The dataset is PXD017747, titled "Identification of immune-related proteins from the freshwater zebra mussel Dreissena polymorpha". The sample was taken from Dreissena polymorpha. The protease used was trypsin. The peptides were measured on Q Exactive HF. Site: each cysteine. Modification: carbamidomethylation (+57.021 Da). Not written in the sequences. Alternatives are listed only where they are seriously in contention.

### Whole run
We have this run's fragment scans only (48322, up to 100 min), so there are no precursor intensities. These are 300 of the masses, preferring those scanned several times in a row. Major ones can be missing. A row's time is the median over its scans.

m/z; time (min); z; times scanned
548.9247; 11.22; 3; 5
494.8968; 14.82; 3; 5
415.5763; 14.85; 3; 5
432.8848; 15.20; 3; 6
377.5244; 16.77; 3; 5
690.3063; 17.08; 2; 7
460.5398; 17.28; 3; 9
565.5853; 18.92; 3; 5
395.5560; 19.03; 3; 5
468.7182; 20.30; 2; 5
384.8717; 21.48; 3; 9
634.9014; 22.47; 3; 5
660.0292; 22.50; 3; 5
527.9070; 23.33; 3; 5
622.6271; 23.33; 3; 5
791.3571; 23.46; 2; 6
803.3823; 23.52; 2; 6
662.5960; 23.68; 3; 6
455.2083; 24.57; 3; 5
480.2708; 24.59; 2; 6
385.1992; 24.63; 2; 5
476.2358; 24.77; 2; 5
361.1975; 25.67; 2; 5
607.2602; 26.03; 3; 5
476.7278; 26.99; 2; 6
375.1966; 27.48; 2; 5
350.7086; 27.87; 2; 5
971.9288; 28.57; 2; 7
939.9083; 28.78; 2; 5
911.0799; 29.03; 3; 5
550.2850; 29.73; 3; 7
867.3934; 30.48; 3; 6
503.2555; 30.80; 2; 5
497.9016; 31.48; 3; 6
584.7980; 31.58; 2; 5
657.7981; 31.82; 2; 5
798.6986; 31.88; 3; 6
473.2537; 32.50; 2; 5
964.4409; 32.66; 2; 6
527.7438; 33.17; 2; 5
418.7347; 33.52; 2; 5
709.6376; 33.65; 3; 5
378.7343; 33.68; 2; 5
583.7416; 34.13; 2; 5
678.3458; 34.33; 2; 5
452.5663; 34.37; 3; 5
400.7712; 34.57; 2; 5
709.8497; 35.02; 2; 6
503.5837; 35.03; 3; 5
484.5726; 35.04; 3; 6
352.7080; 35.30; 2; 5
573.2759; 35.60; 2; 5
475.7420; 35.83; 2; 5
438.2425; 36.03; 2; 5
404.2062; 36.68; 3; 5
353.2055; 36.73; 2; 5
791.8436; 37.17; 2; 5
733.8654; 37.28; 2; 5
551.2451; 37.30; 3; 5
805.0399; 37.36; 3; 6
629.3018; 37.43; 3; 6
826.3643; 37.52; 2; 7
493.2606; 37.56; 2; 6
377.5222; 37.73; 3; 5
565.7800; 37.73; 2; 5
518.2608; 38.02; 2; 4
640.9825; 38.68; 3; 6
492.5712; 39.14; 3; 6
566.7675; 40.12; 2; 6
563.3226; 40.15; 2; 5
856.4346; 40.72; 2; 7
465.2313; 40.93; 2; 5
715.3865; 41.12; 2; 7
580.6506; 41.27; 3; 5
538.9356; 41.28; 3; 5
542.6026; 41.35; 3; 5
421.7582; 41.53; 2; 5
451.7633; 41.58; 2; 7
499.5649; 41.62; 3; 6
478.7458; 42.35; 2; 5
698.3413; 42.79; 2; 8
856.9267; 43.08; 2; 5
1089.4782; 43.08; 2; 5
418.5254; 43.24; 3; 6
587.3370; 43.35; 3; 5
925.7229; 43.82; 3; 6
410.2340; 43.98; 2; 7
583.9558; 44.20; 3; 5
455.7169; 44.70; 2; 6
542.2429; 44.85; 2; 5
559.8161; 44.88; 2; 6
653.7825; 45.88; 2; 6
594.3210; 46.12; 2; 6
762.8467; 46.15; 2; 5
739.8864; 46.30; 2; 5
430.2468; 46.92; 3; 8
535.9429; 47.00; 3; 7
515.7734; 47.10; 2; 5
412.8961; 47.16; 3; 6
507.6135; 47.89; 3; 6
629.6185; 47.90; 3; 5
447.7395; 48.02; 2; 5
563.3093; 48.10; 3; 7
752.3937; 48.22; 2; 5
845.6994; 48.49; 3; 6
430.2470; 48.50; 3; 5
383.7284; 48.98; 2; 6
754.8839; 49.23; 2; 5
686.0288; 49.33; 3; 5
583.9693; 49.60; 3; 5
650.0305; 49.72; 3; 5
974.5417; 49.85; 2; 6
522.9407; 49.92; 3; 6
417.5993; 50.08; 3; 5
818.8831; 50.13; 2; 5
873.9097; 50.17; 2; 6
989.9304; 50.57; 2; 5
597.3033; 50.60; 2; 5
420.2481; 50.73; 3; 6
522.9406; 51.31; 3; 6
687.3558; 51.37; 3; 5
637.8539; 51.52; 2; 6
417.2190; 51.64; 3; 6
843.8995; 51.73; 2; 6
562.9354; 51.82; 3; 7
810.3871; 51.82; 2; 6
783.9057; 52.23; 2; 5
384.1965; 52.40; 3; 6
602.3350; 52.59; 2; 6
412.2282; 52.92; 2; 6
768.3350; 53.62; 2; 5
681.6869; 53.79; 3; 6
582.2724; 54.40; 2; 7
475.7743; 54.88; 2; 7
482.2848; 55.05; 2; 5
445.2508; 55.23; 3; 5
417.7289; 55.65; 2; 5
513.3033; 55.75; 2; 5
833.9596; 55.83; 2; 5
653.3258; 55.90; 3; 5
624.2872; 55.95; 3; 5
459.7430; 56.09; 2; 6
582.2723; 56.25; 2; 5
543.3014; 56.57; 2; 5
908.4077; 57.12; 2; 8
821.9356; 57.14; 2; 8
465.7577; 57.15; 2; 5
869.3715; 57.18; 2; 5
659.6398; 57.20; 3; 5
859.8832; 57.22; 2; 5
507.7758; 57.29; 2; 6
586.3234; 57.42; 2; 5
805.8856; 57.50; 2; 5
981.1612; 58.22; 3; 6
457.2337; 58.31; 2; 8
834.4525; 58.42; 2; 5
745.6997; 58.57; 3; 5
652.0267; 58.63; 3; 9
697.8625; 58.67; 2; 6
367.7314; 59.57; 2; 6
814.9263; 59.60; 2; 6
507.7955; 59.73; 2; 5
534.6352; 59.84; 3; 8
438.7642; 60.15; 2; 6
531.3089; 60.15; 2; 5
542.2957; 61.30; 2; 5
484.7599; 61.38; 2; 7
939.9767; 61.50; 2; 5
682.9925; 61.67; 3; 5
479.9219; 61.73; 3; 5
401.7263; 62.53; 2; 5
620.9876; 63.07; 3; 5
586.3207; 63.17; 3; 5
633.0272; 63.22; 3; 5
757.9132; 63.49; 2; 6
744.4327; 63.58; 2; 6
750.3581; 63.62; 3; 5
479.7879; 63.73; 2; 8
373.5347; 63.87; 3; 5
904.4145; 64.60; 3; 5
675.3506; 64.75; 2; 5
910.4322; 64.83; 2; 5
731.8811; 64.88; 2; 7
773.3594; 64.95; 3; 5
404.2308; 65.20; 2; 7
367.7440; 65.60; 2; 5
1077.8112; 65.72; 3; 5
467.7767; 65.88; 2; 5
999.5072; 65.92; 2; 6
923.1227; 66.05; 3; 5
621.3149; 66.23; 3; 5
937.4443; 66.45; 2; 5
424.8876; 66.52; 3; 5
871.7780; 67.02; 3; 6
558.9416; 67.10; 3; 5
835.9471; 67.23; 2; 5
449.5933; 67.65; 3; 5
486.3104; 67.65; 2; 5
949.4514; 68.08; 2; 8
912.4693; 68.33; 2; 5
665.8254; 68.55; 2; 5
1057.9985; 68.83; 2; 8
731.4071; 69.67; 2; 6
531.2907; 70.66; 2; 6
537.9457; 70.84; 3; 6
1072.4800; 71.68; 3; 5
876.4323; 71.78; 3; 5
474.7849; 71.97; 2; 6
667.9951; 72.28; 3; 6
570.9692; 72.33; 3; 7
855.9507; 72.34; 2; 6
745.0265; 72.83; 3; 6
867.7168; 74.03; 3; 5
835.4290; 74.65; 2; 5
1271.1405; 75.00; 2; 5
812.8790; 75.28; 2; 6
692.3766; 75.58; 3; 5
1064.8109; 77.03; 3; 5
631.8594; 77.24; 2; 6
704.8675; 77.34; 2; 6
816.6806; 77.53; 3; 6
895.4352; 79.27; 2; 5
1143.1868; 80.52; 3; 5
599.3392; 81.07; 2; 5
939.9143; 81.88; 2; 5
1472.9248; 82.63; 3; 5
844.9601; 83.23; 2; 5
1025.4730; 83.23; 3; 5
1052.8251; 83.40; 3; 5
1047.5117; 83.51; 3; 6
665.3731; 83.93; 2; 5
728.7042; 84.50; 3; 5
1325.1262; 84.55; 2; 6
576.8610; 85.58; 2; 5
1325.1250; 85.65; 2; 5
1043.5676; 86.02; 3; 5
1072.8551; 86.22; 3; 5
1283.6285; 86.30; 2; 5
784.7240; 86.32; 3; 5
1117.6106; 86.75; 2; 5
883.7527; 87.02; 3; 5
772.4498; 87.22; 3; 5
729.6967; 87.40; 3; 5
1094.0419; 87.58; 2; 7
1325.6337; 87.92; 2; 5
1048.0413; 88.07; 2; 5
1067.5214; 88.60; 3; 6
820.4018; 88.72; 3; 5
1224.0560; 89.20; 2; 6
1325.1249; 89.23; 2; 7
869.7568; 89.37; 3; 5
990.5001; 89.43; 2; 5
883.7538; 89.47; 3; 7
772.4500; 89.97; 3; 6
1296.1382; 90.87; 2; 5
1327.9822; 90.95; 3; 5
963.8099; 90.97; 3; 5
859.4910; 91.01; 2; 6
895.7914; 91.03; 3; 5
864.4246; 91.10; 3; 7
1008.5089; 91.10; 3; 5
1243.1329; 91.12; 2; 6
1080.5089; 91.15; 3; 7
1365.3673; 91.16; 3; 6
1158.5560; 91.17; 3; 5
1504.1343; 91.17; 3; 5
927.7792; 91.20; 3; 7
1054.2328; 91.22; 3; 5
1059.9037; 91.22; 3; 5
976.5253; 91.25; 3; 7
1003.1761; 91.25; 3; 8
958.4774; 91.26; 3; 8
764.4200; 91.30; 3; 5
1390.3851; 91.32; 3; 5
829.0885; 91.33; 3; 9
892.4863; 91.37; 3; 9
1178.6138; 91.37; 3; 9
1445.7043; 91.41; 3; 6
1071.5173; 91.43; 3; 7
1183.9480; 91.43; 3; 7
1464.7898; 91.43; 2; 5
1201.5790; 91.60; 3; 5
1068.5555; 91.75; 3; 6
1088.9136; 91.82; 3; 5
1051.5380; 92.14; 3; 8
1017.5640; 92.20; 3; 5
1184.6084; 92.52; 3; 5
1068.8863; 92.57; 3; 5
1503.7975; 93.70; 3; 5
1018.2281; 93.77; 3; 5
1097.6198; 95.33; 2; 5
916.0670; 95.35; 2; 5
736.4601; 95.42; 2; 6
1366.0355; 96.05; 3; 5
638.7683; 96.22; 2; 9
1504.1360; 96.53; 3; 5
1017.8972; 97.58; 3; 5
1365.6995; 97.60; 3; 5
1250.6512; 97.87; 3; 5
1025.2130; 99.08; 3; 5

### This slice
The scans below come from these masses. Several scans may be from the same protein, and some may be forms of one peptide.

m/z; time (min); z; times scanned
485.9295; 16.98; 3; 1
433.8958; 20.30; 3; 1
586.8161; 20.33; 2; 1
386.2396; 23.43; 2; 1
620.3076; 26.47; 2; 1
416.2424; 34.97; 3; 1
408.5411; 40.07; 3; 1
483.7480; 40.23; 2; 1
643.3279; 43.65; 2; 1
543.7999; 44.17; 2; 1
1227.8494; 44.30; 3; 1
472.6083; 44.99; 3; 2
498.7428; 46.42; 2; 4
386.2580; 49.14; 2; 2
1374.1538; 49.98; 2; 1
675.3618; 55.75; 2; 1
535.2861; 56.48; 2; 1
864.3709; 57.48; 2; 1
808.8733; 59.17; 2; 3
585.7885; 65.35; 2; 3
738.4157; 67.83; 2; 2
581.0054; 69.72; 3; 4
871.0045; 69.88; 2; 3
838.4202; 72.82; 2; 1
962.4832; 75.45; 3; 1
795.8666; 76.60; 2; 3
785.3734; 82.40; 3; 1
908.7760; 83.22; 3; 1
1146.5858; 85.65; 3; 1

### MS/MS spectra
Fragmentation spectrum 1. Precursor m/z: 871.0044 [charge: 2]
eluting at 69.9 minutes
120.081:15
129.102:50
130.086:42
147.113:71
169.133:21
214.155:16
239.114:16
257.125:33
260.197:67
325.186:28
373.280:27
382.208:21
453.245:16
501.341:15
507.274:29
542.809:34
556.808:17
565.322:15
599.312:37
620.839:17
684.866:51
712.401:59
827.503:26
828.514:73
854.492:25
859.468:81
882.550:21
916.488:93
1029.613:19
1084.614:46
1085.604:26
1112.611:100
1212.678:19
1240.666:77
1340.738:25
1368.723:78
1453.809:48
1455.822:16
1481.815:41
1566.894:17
Sequence: IAREEIFGPVQQIIK
Probability: 0.99
Protein: Omega-crystallin (DPMN_143512, A0A9D4GGH5)
What each peak is: y1+ at 147.11 | y2+ at 260.20 | y3+ at 373.28 | y4+ at 501.34 | y8+ at 882.55 | y9+ at 1029.61 | b5+ at 599.31 | b6+ at 712.40 | b7+ at 859.47 | b8+ at 916.49 | b9++ at 507.27 | b10+ at 1112.61 | b10++ at 556.81 | b11+ at 1240.67 | b11++ at 620.84 | b12+ at 1368.72 | b12++ at 684.87 | b13+ at 1481.82 | y1-H2O+ at 129.10 | y1-NH3+ at 130.09 | b4-NH3+ at 453.25 | a10+ at 1084.61 | a11+ at 1212.68 | a12+ at 1340.74 | a13+ at 1453.81 | int. QQ at 257.13 | int. PVQ at 325.19 | int. GPVQ at 382.21 | immonium F at 120.08

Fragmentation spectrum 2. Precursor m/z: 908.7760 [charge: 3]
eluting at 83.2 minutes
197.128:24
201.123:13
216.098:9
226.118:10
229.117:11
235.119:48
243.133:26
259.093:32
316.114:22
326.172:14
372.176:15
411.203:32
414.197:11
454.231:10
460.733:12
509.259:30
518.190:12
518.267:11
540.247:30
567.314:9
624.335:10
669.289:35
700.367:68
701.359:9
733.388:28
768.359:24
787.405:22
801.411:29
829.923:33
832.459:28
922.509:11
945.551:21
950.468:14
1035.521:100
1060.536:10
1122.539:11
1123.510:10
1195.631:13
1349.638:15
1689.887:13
Sequence: MADEAVCIGPAPTSQSYLVMDNILK at M+1
Probability: 0.60
Lower-ranked matches: something unlisted 0.40
Protein: Propionyl-CoA carboxylase alpha chain, mitochondrial (DPMN_138067, A0A9D4JEA1), if the peptide is right
What each peak is: y6+ at 733.39 | y7+ at 832.46 | y8+ at 945.55 | y10+ at 1195.63 | b5+ at 518.19

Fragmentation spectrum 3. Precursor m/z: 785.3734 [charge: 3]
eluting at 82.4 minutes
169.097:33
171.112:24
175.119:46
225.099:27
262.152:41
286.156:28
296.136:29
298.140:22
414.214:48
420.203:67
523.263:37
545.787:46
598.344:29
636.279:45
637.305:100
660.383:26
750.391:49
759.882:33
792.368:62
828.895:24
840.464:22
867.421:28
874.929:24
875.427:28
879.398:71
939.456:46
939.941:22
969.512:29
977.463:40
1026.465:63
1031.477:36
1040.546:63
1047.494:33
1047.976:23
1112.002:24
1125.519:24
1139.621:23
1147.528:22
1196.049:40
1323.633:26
Sequence: unassigned

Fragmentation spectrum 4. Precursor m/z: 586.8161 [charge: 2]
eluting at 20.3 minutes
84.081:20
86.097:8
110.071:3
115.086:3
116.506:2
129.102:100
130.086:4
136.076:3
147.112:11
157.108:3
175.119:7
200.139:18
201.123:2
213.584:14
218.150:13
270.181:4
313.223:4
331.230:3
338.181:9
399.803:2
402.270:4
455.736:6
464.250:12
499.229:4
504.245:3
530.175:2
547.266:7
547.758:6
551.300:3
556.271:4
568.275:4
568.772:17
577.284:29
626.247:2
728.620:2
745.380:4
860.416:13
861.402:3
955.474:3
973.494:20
Sequence: AKLDNNDALAK
Probability: 0.99
Protein: Isocitrate dehydrogenase [NADP] (DPMN_100112, A0A9D4R7W7)
What each peak is: y1+ at 147.11 | y2+ at 218.15 | y3+ at 331.23 | y4+ at 402.27 | y7+ at 745.38 | y8+ at 860.42 | y9+ at 973.49 | y10++ at 551.30 | b2+ at 200.14 | b3+ at 313.22 | b9+ at 955.47 | y1-H2O+ at 129.10 | y1-NH3+ at 130.09 | y2-NH3+ at 201.12 | immonium K-NH3 at 84.08 | immonium L/I at 86.10

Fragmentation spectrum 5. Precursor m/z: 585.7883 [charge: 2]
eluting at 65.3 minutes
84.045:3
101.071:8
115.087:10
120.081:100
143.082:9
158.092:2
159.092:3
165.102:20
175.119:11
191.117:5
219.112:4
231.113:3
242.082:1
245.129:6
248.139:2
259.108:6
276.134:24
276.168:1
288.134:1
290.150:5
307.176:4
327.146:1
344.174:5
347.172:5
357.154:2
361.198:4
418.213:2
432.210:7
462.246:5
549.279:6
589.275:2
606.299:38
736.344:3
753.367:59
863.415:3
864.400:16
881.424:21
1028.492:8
Sequence: AAFQFGSTWR
Probability: 0.99
Protein: Omega-crystallin (DPMN_143512, A0A9D4GGH5)
What each peak is: y1+ at 175.12 | y2+ at 361.20 | y3+ at 462.25 | y4+ at 549.28 | y5+ at 606.30 | y6+ at 753.37 | y7+ at 881.42 | y8+ at 1028.49 | b2+ at 143.08 | b3+ at 290.15 | b4+ at 418.21 | y1-NH3+ at 158.09 | y2-NH3+ at 344.17 | y5-NH3+ at 589.28 | y6-NH3+ at 736.34 | y7-H2O+ at 863.42 | y7-NH3+ at 864.40 | y7-H2O++ at 432.21 | a2+ at 115.09 | int. AF-CO at 191.12 | int. AF at 219.11 | int. FQ-CO at 248.14 | int. FQ at 276.13 | int. TW at 288.13 | int. AFQ at 347.17 | immonium Q-NH3 at 84.05 | immonium Q at 101.07 | immonium F at 120.08 | immonium W at 159.09

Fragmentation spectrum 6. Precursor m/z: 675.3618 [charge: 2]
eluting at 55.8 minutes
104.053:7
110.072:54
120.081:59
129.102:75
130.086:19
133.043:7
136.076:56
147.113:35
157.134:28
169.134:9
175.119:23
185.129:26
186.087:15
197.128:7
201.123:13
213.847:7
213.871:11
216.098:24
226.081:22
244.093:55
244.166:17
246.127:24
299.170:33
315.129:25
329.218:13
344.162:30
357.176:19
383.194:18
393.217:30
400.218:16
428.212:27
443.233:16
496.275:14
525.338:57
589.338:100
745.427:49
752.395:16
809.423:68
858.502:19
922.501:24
Sequence: LANEIGYPVM(+15.99)VK
Probability: 0.99
Protein: Propionyl-CoA carboxylase alpha chain, mitochondrial (DPMN_138067, A0A9D4JEA1)
What each peak is: y1+ at 147.11 | y3+ at 393.22 | y5+ at 589.34 | y6+ at 752.40 | y7+ at 809.42 | y8+ at 922.50 | b2+ at 185.13 | b3+ at 299.17 | b4+ at 428.21 | y1-H2O+ at 129.10 | y1-NH3+ at 130.09 | y3-CH4SO+ at 329.22 | y5-CH4SO+ at 525.34 | y7-CH4SO+ at 745.43 | a2+ at 157.13 | a4+ at 400.22 | int. PV-CO at 169.13 | int. AN at 186.09 | int. PV at 197.13 | int. NE-CO at 216.10 | int. NE-H2O at 226.08 | int. NE at 244.09 | int. ANE at 315.13 | int. PVM(+15.99) at 344.16 | int. NEI at 357.18 | int. PVM(+15.99)V at 443.23 | immonium M at 104.05 | immonium Y at 136.08

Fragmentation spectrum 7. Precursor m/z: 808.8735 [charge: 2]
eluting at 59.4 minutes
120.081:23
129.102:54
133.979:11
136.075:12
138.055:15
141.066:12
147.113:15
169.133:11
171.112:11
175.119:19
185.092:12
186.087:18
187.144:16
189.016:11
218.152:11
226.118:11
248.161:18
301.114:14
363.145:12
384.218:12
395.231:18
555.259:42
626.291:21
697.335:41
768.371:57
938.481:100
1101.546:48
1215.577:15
Sequence: ANDTNYGLAAACFTK
Probability: 0.99
Protein: Omega-crystallin (DPMN_143512, A0A9D4GGH5)
What each peak is: y1+ at 147.11 | y2+ at 248.16 | y3+ at 395.23 | y4+ at 555.26 | y5+ at 626.29 | y6+ at 697.34 | y7+ at 768.37 | y9+ at 938.48 | y10+ at 1101.55 | y11+ at 1215.58 | b2+ at 186.09 | b3+ at 301.11 | y1-H2O+ at 129.10 | int. GL at 171.11 | immonium F at 120.08 | immonium Y at 136.08

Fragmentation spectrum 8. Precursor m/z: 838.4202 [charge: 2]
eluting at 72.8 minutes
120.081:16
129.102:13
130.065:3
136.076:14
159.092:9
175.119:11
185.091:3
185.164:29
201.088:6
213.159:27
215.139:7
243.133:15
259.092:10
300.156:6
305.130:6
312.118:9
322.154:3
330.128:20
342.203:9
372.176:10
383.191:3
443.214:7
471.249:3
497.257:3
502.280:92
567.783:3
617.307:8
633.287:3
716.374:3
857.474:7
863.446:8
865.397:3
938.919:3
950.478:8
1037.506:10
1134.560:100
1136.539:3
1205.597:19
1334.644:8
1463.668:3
Sequence: VLEEAPSSFVDPVMR
Probability: 0.99
Protein: Propionyl-CoA carboxylase alpha chain, mitochondrial (DPMN_138067, A0A9D4JEA1)
What each peak is: y1+ at 175.12 | y4+ at 502.28 | y5+ at 617.31 | y6+ at 716.37 | y7+ at 863.45 | y8+ at 950.48 | y9+ at 1037.51 | y10+ at 1134.56 | y10++ at 567.78 | y11+ at 1205.60 | y12+ at 1334.64 | b2+ at 213.16 | b3+ at 342.20 | b4+ at 471.25 | a2+ at 185.16 | int. PS at 185.09 | int. EA at 201.09 | int. LE-CO at 215.14 | int. LE at 243.13 | int. EE at 259.09 | int. EEA-H2O at 312.12 | int. EEA at 330.13 | int. LEE at 372.18 | int. LEEA at 443.21 | int. PSSFVD at 633.29 | immonium F at 120.08

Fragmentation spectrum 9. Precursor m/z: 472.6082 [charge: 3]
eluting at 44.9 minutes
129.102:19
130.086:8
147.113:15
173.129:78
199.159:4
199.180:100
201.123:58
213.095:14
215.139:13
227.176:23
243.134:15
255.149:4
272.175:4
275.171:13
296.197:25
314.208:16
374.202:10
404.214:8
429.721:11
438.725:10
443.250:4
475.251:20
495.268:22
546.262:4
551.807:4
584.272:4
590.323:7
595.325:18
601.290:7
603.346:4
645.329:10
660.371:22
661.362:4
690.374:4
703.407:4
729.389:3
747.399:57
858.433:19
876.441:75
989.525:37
Sequence: ILSLIESGKAEGAK
Probability: 0.99
Protein: Omega-crystallin (DPMN_143512, A0A9D4GGH5)
What each peak is: y1+ at 147.11 | y3+ at 275.17 | y4+ at 404.21 | y5+ at 475.25 | y6+ at 603.35 | y7+ at 660.37 | y8+ at 747.40 | y8++ at 374.20 | y9+ at 876.44 | y9++ at 438.73 | y10+ at 989.53 | y10++ at 495.27 | y11++ at 551.81 | y12++ at 595.33 | b2+ at 227.18 | b3+ at 314.21 | y1-H2O+ at 129.10 | y1-NH3+ at 130.09 | y2-NH3+ at 201.12 | y8-H2O+ at 729.39 | y9-H2O+ at 858.43 | y9-H2O++ at 429.72 | b3-H2O+ at 296.20 | a2+ at 199.18 | int. IE-CO at 215.14 | int. IE at 243.13 | int. SLIE at 443.25

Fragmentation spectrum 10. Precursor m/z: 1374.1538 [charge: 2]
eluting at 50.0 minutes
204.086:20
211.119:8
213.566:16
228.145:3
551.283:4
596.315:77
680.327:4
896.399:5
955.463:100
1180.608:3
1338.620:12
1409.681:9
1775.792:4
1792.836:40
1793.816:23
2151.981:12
Sequence: ARPVGDPFDPKNDSGAQVSEEQFEK
Probability: 0.90
Protein: Omega-crystallin (DPMN_143512, A0A9D4GGH5)
What each peak is: y4+ at 551.28 | y5+ at 680.33 | y7+ at 896.40 | y12+ at 1338.62 | y16+ at 1792.84 | y19+ at 2151.98 | b2+ at 228.15 | b6+ at 596.32 | b9+ at 955.46 | b11+ at 1180.61 | b13+ at 1409.68 | b2-NH3+ at 211.12

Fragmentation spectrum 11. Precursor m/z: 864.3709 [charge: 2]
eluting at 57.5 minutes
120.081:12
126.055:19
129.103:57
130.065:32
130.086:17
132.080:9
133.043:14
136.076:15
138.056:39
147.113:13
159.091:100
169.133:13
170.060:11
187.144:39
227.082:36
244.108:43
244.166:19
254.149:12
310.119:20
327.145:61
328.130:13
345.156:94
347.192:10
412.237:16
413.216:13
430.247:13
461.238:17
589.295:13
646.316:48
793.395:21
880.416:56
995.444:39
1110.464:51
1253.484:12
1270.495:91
Sequence: WGTICDDSFGQNEAK
Probability: 0.99
Protein: SRCR domain-containing protein (DPMN_012362, A0A9D4S2N5)
What each peak is: y1+ at 147.11 | y3+ at 347.19 | y4+ at 461.24 | y5+ at 589.30 | y6+ at 646.32 | y8+ at 880.42 | y9+ at 995.44 | y10+ at 1110.46 | y11+ at 1270.50 | b2+ at 244.11 | b3+ at 345.16 | y1-H2O+ at 129.10 | y1-NH3+ at 130.09 | y11-NH3+ at 1253.48 | b3-H2O+ at 327.15 | immonium F at 120.08 | immonium C(cam) at 133.04 | immonium W at 159.09

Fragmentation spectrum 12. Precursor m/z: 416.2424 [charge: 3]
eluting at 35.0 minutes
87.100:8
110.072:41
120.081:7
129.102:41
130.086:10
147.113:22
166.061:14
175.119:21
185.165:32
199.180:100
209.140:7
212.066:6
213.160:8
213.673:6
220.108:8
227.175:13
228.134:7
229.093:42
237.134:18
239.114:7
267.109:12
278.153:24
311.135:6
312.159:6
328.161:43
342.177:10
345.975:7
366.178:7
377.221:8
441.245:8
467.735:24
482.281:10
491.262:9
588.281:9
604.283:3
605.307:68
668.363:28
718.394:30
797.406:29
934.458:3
Sequence: no reliable match

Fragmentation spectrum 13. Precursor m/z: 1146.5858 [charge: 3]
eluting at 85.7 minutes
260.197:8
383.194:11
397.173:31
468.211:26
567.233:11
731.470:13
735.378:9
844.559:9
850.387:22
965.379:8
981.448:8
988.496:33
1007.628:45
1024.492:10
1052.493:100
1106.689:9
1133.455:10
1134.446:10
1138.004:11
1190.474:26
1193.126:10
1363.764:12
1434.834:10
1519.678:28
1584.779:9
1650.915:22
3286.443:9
Sequence: LGGGM(+15.99)HGLGQGAPPSDAPAVDTAEQVYISSLALLK at M+1
Probability: 0.85
Lower-ranked matches: something unlisted 0.15
Protein: MPN domain-containing protein (DPMN_072642, A0A9D4BXN7)
What each peak is: y2+ at 260.20 | y7+ at 731.47 | y8+ at 844.56 | y9+ at 1007.63 | y10+ at 1106.69 | y12+ at 1363.76 | y13+ at 1434.83 | y15+ at 1650.92 | y23++ at 1193.13 | b11+ at 981.45 | b12+ at 1052.49 | b17+ at 1519.68 | b12-CH4SO+ at 988.50 | int. PAVD at 383.19 | int. PPSD at 397.17 | int. PPSDA at 468.21

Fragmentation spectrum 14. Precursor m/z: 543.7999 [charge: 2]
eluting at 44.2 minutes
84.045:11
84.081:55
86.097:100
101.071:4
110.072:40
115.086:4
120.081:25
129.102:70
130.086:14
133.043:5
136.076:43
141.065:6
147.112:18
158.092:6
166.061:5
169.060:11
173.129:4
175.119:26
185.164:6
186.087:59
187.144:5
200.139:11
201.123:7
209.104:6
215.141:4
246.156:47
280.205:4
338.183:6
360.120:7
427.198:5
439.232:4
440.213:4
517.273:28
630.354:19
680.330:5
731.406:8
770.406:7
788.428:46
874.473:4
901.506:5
Sequence: ANIGTIGVDAR
Probability: 0.99
Protein: Alkaline phosphatase (DPMN_056982, A0A9D4CUG7)
What each peak is: y1+ at 175.12 | y2+ at 246.16 | y5+ at 517.27 | y6+ at 630.35 | y7+ at 731.41 | y8+ at 788.43 | y9+ at 901.51 | b2+ at 186.09 | y8-H2O+ at 770.41 | b2-NH3+ at 169.06 | b4-H2O+ at 338.18 | b5-H2O+ at 439.23 | b5-NH3+ at 440.21 | a2+ at 158.09 | int. TI-CO at 187.14 | int. TI at 215.14 | immonium L/I at 86.10

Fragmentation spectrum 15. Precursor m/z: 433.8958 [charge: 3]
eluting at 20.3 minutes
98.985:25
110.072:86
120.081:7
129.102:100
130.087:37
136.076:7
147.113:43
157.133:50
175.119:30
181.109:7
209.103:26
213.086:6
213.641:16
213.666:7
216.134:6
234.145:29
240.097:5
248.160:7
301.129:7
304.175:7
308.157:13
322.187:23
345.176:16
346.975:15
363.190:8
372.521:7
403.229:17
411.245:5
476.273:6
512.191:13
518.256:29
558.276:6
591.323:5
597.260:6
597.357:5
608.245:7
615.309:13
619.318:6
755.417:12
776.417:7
Sequence: AIHAMGDKIESK
Probability: 0.99
Protein: Propionyl-CoA carboxylase alpha chain, mitochondrial (DPMN_138067, A0A9D4JEA1)
What each peak is: y1+ at 147.11 | y2+ at 234.15 | y3+ at 363.19 | y4+ at 476.27 | y7+ at 776.42 | y10++ at 558.28 | y10+++ at 372.52 | b3+ at 322.19 | y1-H2O+ at 129.10 | y1-NH3+ at 130.09 | y2-H2O+ at 216.13 | y3-H2O+ at 345.18 | b3-H2O+ at 304.18 | a2+ at 157.13 | int. HA-CO at 181.11 | int. HA at 209.10 | immonium H at 110.07

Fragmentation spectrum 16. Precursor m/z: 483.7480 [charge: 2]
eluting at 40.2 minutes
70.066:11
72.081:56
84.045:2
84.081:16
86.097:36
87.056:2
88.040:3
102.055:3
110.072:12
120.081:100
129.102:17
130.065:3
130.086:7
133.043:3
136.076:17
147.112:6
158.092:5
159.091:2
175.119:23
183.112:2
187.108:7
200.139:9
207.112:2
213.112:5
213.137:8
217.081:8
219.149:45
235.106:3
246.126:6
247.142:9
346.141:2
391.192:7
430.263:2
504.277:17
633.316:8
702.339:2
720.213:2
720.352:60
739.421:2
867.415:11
Sequence: VFSELSER
Probability: 0.99
Protein: Peptidase M3A/M3B catalytic domain-containing protein (DPMN_137529, A0A9D4G236)
What each peak is: y1+ at 175.12 | y3+ at 391.19 | y4+ at 504.28 | y5+ at 633.32 | y6+ at 720.35 | y7+ at 867.42 | b2+ at 247.14 | y1-NH3+ at 158.09 | y6-H2O+ at 702.34 | a2+ at 219.15 | int. FS-CO at 207.11 | int. SE at 217.08 | int. FS at 235.11 | immonium V at 72.08 | immonium E-H2O at 84.05 | immonium L/I at 86.10 | immonium E at 102.06 | immonium F at 120.08

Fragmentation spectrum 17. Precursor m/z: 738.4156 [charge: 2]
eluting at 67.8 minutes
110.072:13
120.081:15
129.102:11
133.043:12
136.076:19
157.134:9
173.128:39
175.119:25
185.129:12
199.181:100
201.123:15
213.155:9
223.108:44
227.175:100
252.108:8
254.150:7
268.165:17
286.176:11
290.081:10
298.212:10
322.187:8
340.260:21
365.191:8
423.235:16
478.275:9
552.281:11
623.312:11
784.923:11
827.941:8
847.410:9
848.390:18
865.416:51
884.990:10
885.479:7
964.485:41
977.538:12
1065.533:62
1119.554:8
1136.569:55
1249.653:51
Sequence: LILATVQNAETFR
Probability: 0.99
Protein: Secreted protein (DPMN_060405, A0A9D4C560)
What each peak is: y1+ at 175.12 | y2+ at 322.19 | y3+ at 423.24 | y4+ at 552.28 | y5+ at 623.31 | y7+ at 865.42 | y8+ at 964.49 | y9+ at 1065.53 | y10+ at 1136.57 | y11+ at 1249.65 | b2+ at 227.18 | b3+ at 340.26 | y7-H2O+ at 847.41 | y7-NH3+ at 848.39 | a2+ at 199.18 | int. LA-CO at 157.13 | int. TV-CO at 173.13 | int. LA at 185.13 | int. TV at 201.12 | int. LAT-H2O at 268.17 | int. LAT at 286.18 | int. ILA at 298.21 | immonium F at 120.08

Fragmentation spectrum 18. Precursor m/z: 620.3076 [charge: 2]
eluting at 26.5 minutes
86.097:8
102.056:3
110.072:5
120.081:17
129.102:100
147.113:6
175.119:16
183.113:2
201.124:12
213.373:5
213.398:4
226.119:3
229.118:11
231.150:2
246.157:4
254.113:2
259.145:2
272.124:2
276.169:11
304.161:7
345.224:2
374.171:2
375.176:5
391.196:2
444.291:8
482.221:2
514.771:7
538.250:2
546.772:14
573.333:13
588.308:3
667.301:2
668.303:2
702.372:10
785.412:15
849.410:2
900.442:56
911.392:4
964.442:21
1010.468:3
Sequence: FKDM(+15.99)EEVVAR
Probability: 0.99
Protein: Omega-crystallin (DPMN_143512, A0A9D4GGH5)
What each peak is: y1+ at 175.12 | y2+ at 246.16 | y3+ at 345.22 | y4+ at 444.29 | y5+ at 573.33 | y6+ at 702.37 | y7+ at 849.41 | y8+ at 964.44 | y9++ at 546.77 | b2+ at 276.17 | b3+ at 391.20 | y7-CH4SO+ at 785.41 | y8-CH4SO+ at 900.44 | y9-CH4SO++ at 514.77 | b2-NH3+ at 259.15 | b3-NH3+ at 374.17 | parent-CH4SO++ at 588.31 | immonium E at 102.06 | immonium F at 120.08

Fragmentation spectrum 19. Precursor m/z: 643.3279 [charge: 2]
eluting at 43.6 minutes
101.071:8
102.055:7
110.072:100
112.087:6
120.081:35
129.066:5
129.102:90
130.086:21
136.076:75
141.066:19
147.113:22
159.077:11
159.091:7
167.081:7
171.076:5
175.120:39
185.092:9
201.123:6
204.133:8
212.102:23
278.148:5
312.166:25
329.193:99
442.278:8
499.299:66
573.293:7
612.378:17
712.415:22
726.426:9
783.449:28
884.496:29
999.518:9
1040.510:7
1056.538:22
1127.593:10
Sequence: GTAGDTGNIGLPGR
Probability: 0.99
Protein: PLAT domain-containing protein (DPMN_160260, A0A9D4IPY6)
What each peak is: y1+ at 175.12 | y3+ at 329.19 | y4+ at 442.28 | y5+ at 499.30 | y6+ at 612.38 | y7+ at 726.43 | y8+ at 783.45 | y9+ at 884.50 | y10+ at 999.52 | y11+ at 1056.54 | b2+ at 159.08 | y3-NH3+ at 312.17 | b2-H2O+ at 141.07 | b3-H2O+ at 212.10 | int. AG-CO at 101.07 | int. AG at 129.07 | immonium R-NH3 at 112.09

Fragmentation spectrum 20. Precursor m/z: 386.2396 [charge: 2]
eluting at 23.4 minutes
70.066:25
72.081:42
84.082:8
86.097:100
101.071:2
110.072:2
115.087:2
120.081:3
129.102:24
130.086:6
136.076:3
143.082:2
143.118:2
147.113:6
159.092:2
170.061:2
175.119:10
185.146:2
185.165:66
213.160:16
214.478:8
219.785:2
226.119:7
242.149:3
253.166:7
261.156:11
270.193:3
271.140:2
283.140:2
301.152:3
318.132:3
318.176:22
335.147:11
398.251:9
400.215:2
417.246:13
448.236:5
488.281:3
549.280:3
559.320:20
Sequence: LVAAVGNK
Probability: 0.99
Protein: Proteasome subunit alpha type (DPMN_044911, A0A9D4HZ59)
What each peak is: y1+ at 147.11 | y2+ at 261.16 | y3+ at 318.18 | y4+ at 417.25 | y5+ at 488.28 | y6+ at 559.32 | b2+ at 213.16 | y1-H2O+ at 129.10 | y1-NH3+ at 130.09 | y3-NH3+ at 301.15 | y4-NH3+ at 400.22 | a2+ at 185.17 | int. AA-CO at 115.09 | int. AA at 143.08 | int. VAA at 242.15 | int. VGN at 271.14 | immonium V at 72.08 | immonium K-NH3 at 84.08 | immonium L/I at 86.10

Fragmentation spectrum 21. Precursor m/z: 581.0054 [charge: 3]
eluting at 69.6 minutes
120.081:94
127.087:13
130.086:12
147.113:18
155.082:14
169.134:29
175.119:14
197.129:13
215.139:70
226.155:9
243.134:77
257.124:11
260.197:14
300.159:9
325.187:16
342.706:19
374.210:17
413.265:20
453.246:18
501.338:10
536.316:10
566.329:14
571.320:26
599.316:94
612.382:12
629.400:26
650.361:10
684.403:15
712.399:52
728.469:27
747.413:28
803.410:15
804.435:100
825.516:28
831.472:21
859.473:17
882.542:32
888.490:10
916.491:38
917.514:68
The same neutral mass as scan 1, at another charge and at about the same time. The peaks in common include scan 1's b5+, b6+, b7+, b8+, y1+, y2+, y4+ and y8+.
Sequence: IAREEIFGPVQQIIK
Probability: 0.99
Protein: Omega-crystallin (DPMN_143512, A0A9D4GGH5)
What each peak is: y1+ at 147.11 | y2+ at 260.20 | y4+ at 501.34 | y5+ at 629.40 | y6+ at 728.47 | y7+ at 825.52 | y7++ at 413.27 | y8+ at 882.54 | b5+ at 599.32 | b5++ at 300.16 | b6+ at 712.40 | b7+ at 859.47 | b8+ at 916.49 | y1-NH3+ at 130.09 | b4-NH3+ at 453.25 | a5+ at 571.32 | a6+ at 684.40 | a7+ at 831.47 | a8+ at 888.49 | int. GP-CO at 127.09 | int. GP at 155.08 | int. PV-CO at 169.13 | int. PV at 197.13 | int. EI-CO at 215.14 | int. EI at 243.13 | int. QQ at 257.12 | int. PVQ at 325.19 | int. PVQQI at 566.33 | immonium F at 120.08

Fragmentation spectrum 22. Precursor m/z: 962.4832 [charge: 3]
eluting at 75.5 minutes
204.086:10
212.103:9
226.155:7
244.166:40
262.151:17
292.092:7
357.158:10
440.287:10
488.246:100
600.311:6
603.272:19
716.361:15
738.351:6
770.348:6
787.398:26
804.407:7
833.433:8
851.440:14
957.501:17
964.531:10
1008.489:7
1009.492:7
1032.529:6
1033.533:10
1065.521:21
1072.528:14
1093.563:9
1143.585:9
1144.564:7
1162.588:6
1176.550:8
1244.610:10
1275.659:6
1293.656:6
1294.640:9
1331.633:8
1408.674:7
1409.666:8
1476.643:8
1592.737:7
Sequence: GHVGGAGTTIIESLSSSSTADGLAIDPESR
Probability: 0.90
Protein: SRCR domain-containing protein (DPMN_012362, A0A9D4S2N5)
What each peak is: y2+ at 262.15 | y4+ at 488.25 | y5+ at 603.27 | y6+ at 716.36 | y7+ at 787.40 | y9+ at 957.50 | y10+ at 1072.53 | y12+ at 1244.61 | y13+ at 1331.63 | y16+ at 1592.74 | b9+ at 738.35 | b10+ at 851.44 | b11+ at 964.53 | b12+ at 1093.56 | y20-NH3++ at 1009.49 | y21-H2O++ at 1065.52 | b10-H2O+ at 833.43 | b13-H2O+ at 1162.59 | b14-H2O+ at 1275.66

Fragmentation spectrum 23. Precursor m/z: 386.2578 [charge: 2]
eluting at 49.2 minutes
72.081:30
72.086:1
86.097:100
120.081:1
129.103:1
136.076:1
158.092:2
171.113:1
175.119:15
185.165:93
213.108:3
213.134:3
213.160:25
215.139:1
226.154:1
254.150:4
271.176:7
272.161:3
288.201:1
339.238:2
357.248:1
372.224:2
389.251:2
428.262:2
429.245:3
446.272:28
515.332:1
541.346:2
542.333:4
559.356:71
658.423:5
Sequence: LVLGTIR
Probability: 0.98
Protein: Omega-crystallin (DPMN_143512, A0A9D4GGH5)
What each peak is: y1+ at 175.12 | y2+ at 288.20 | y3+ at 389.25 | y4+ at 446.27 | y5+ at 559.36 | y6+ at 658.42 | b2+ at 213.16 | y1-NH3+ at 158.09 | y2-NH3+ at 271.18 | y3-NH3+ at 372.22 | y4-H2O+ at 428.26 | y4-NH3+ at 429.25 | y5-H2O+ at 541.35 | y5-NH3+ at 542.33 | a2+ at 185.17 | int. LG at 171.11 | int. TI at 215.14 | int. LGT-H2O at 254.15 | int. LGT at 272.16 | immonium V at 72.08 | immonium L/I at 86.10

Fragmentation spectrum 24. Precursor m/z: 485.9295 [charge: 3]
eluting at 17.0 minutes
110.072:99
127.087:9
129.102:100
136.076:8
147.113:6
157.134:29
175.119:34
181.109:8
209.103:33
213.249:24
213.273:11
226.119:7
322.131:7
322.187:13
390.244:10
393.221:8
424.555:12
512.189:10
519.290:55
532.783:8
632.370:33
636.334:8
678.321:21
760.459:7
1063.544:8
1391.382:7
Against scan 15, the neutral mass is about 156.10 Da heavier. Shared peaks include that scan's b3+. Shifted by that mass, divided by the ion's charge: scan 15's y2+ to 390.24 (y3+ here), y3+ to 519.29 (y4+ here), y4+ to 632.37 (y5+ here), y10++ to 636.33 (y11++ here), y10+++ to 424.56 (y11+++ here).
Sequence: AIHAMGDKIESKR
Probability: 0.99
Protein: Propionyl-CoA carboxylase alpha chain, mitochondrial (DPMN_138067, A0A9D4JEA1)
What each peak is: y1+ at 175.12 | y3+ at 390.24 | y4+ at 519.29 | y5+ at 632.37 | y6+ at 760.46 | y9+ at 1063.54 | y11++ at 636.33 | y11+++ at 424.56 | b3+ at 322.19 | b4+ at 393.22 | a2+ at 157.13 | int. HA-CO at 181.11 | int. HA at 209.10 | immonium H at 110.07

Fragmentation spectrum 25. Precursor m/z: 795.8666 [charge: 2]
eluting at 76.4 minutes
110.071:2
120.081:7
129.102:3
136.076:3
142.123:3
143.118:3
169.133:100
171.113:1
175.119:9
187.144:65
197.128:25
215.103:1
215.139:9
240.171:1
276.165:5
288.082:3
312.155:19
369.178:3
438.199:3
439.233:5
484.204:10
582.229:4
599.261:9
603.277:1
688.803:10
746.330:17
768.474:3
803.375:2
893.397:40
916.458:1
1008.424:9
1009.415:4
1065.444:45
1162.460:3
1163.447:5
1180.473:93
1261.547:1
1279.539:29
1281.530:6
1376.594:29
Sequence: TIPVDGDFFCYTR
Probability: 0.99
Protein: Omega-crystallin (DPMN_143512, A0A9D4GGH5)
What each peak is: y1+ at 175.12 | y2+ at 276.17 | y3+ at 439.23 | y4+ at 599.26 | y5+ at 746.33 | y6+ at 893.40 | y7+ at 1008.42 | y8+ at 1065.44 | y9+ at 1180.47 | y10+ at 1279.54 | y11+ at 1376.59 | y11++ at 688.80 | b2+ at 215.14 | y4-NH3+ at 582.23 | y6-H2O++ at 438.20 | y9-H2O+ at 1162.46 | y9-NH3+ at 1163.45 | b2-H2O+ at 197.13 | a2+ at 187.14 | int. VD at 215.10 | int. DGD at 288.08 | int. PVD at 312.16 | int. PVDG at 369.18 | int. PVDGD at 484.20 | immonium F at 120.08 | immonium Y at 136.08

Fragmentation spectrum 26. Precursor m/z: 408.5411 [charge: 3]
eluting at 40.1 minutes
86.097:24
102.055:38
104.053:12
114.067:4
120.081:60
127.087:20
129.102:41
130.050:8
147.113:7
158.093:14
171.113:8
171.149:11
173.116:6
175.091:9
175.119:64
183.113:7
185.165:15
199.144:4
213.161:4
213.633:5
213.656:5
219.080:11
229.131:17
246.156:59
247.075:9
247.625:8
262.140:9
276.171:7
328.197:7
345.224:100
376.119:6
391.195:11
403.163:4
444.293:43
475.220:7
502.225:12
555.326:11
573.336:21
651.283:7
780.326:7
Against scan 18, the neutral mass is about 16.00 Da lighter. Shared peaks include that scan's b2+, b3+, y1+, y2+, y3+, y4+ and y5+.
Sequence: FKDMEEVVAR
Probability: 0.98
Protein: Omega-crystallin (DPMN_143512, A0A9D4GGH5)
What each peak is: y1+ at 175.12 | y2+ at 246.16 | y3+ at 345.22 | y3++ at 173.12 | y4+ at 444.29 | y5+ at 573.34 | b2+ at 276.17 | b3+ at 391.20 | b5+ at 651.28 | b6+ at 780.33 | y1-NH3+ at 158.09 | y2-NH3+ at 229.13 | y3-NH3+ at 328.20 | y5-H2O+ at 555.33 | int. VA at 171.11 | int. VV-CO at 171.15 | int. VV at 199.14 | int. DM-CO at 219.08 | int. DM at 247.08 | int. DME at 376.12 | immonium E at 102.06 | immonium M at 104.05 | immonium F at 120.08

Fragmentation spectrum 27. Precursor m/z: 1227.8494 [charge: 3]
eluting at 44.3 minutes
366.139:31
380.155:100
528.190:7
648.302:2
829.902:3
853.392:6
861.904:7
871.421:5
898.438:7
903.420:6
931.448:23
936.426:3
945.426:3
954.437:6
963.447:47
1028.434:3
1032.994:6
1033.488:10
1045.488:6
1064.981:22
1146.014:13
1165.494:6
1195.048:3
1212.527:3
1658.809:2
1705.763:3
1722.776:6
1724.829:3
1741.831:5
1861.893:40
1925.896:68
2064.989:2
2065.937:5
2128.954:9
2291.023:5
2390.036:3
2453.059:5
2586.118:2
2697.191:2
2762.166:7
Sequence: no peptide assigned

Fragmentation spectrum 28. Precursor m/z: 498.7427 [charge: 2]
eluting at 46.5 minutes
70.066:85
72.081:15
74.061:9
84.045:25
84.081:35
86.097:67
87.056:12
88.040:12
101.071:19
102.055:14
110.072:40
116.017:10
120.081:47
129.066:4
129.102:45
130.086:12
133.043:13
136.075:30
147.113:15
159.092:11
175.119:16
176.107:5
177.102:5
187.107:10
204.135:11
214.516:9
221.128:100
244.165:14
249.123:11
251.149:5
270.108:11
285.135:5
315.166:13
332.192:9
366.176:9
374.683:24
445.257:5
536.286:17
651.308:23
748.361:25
Sequence: TFPDGFQGK
Probability: 0.99
Protein: Propionyl-CoA carboxylase alpha chain, mitochondrial (DPMN_138067, A0A9D4JEA1)
What each peak is: y1+ at 147.11 | y2+ at 204.14 | y3+ at 332.19 | y5+ at 536.29 | y6+ at 651.31 | y7+ at 748.36 | y7++ at 374.68 | b2+ at 249.12 | y1-H2O+ at 129.10 | y1-NH3+ at 130.09 | y2-NH3+ at 187.11 | y3-NH3+ at 315.17 | a1+ at 74.06 | a2+ at 221.13 | int. PDG at 270.11 | immonium P at 70.07 | immonium Q-NH3 at 84.05 | immonium K-NH3 at 84.08 | immonium D at 88.04 | immonium Q at 101.07 | immonium F at 120.08

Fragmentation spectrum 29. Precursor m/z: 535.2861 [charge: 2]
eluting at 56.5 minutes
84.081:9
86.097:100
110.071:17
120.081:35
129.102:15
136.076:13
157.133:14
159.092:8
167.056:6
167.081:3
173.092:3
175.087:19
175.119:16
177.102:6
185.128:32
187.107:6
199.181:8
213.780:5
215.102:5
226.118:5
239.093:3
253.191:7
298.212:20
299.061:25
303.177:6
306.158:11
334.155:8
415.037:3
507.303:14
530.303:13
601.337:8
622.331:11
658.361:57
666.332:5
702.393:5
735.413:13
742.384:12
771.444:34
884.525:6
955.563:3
Sequence: unknown

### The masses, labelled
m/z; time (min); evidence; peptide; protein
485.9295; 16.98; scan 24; AIHAMGDKIESKR; Propionyl-CoA carboxylase alpha chain, mitochondrial (A0A9D4JEA1)
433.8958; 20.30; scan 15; AIHAMGDKIESK; Propionyl-CoA carboxylase alpha chain, mitochondrial (A0A9D4JEA1)
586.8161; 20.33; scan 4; AKLDNNDALAK; Isocitrate dehydrogenase [NADP] (A0A9D4R7W7)
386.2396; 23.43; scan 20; LVAAVGNK; Proteasome subunit alpha type (A0A9D4HZ59)
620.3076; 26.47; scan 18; FKDM(+15.99)EEVVAR; Omega-crystallin (A0A9D4GGH5)
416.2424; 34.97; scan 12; not assigned; -
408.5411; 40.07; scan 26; FKDMEEVVAR; Omega-crystallin (A0A9D4GGH5)
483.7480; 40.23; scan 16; VFSELSER; Peptidase M3A/M3B catalytic domain-containing protein (A0A9D4G236)
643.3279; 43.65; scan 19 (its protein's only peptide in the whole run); GTAGDTGNIGLPGR; PLAT domain-containing protein (A0A9D4IPY6) (rests on one peptide)
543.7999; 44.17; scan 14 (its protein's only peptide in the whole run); ANIGTIGVDAR; Alkaline phosphatase (A0A9D4CUG7) (rests on one peptide)
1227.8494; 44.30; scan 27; not assigned; -
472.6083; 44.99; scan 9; ILSLIESGKAEGAK; Omega-crystallin (A0A9D4GGH5)
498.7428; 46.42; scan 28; TFPDGFQGK; Propionyl-CoA carboxylase alpha chain, mitochondrial (A0A9D4JEA1)
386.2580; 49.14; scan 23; LVLGTIR; Omega-crystallin (A0A9D4GGH5)
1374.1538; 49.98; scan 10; ARPVGDPFDPKNDSGAQVSEEQFEK; Omega-crystallin (A0A9D4GGH5)
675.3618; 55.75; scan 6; LANEIGYPVM(+15.99)VK; Propionyl-CoA carboxylase alpha chain, mitochondrial (A0A9D4JEA1)
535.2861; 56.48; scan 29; not assigned; -
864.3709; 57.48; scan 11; WGTICDDSFGQNEAK; SRCR domain-containing protein (A0A9D4S2N5)
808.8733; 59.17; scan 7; ANDTNYGLAAACFTK; Omega-crystallin (A0A9D4GGH5)
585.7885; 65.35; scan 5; AAFQFGSTWR; Omega-crystallin (A0A9D4GGH5)
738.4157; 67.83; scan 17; LILATVQNAETFR; Secreted protein (A0A9D4C560)
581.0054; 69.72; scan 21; IAREEIFGPVQQIIK; Omega-crystallin (A0A9D4GGH5)
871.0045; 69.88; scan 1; IAREEIFGPVQQIIK; Omega-crystallin (A0A9D4GGH5)
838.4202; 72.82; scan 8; VLEEAPSSFVDPVMR; Propionyl-CoA carboxylase alpha chain, mitochondrial (A0A9D4JEA1)
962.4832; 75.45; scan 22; GHVGGAGTTIIESLSSSSTADGLAIDPESR; SRCR domain-containing protein (A0A9D4S2N5)
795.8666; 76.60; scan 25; TIPVDGDFFCYTR; Omega-crystallin (A0A9D4GGH5)
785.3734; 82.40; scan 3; not assigned; -
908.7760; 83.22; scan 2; MADEAVCIGPAPTSQSYLVMDNILK at M+1 (uncertain); Propionyl-CoA carboxylase alpha chain, mitochondrial (A0A9D4JEA1), if the peptide is right
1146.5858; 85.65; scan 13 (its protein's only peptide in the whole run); LGGGM(+15.99)HGLGQGAPPSDAPAVDTAEQVYISSLALLK at M+1; MPN domain-containing protein (A0A9D4BXN7) (rests on one peptide)

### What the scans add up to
- Scans 1, 5, 7, 9, 10, 18, 21, 23, 25 and 26: 8 peptides of Omega-crystallin (DPMN_143512, A0A9D4GGH5). These scans cover residues 64-73, 120-126, 139-151, 324-362 and 391-430 of its 495 residues.
- Scans 6, 8, 15, 24 and 28: 5 peptides of Propionyl-CoA carboxylase alpha chain, mitochondrial (DPMN_138067, A0A9D4JEA1). These scans cover residues 141-153, 179-190, 270-284 and 478-486 of its 699 residues. Scan 2 may belong here too.
- Scans 11 and 22: 2 peptides of SRCR domain-containing protein (DPMN_012362, A0A9D4S2N5). These scans cover residues 178-207 and 559-573 of its 754 residues.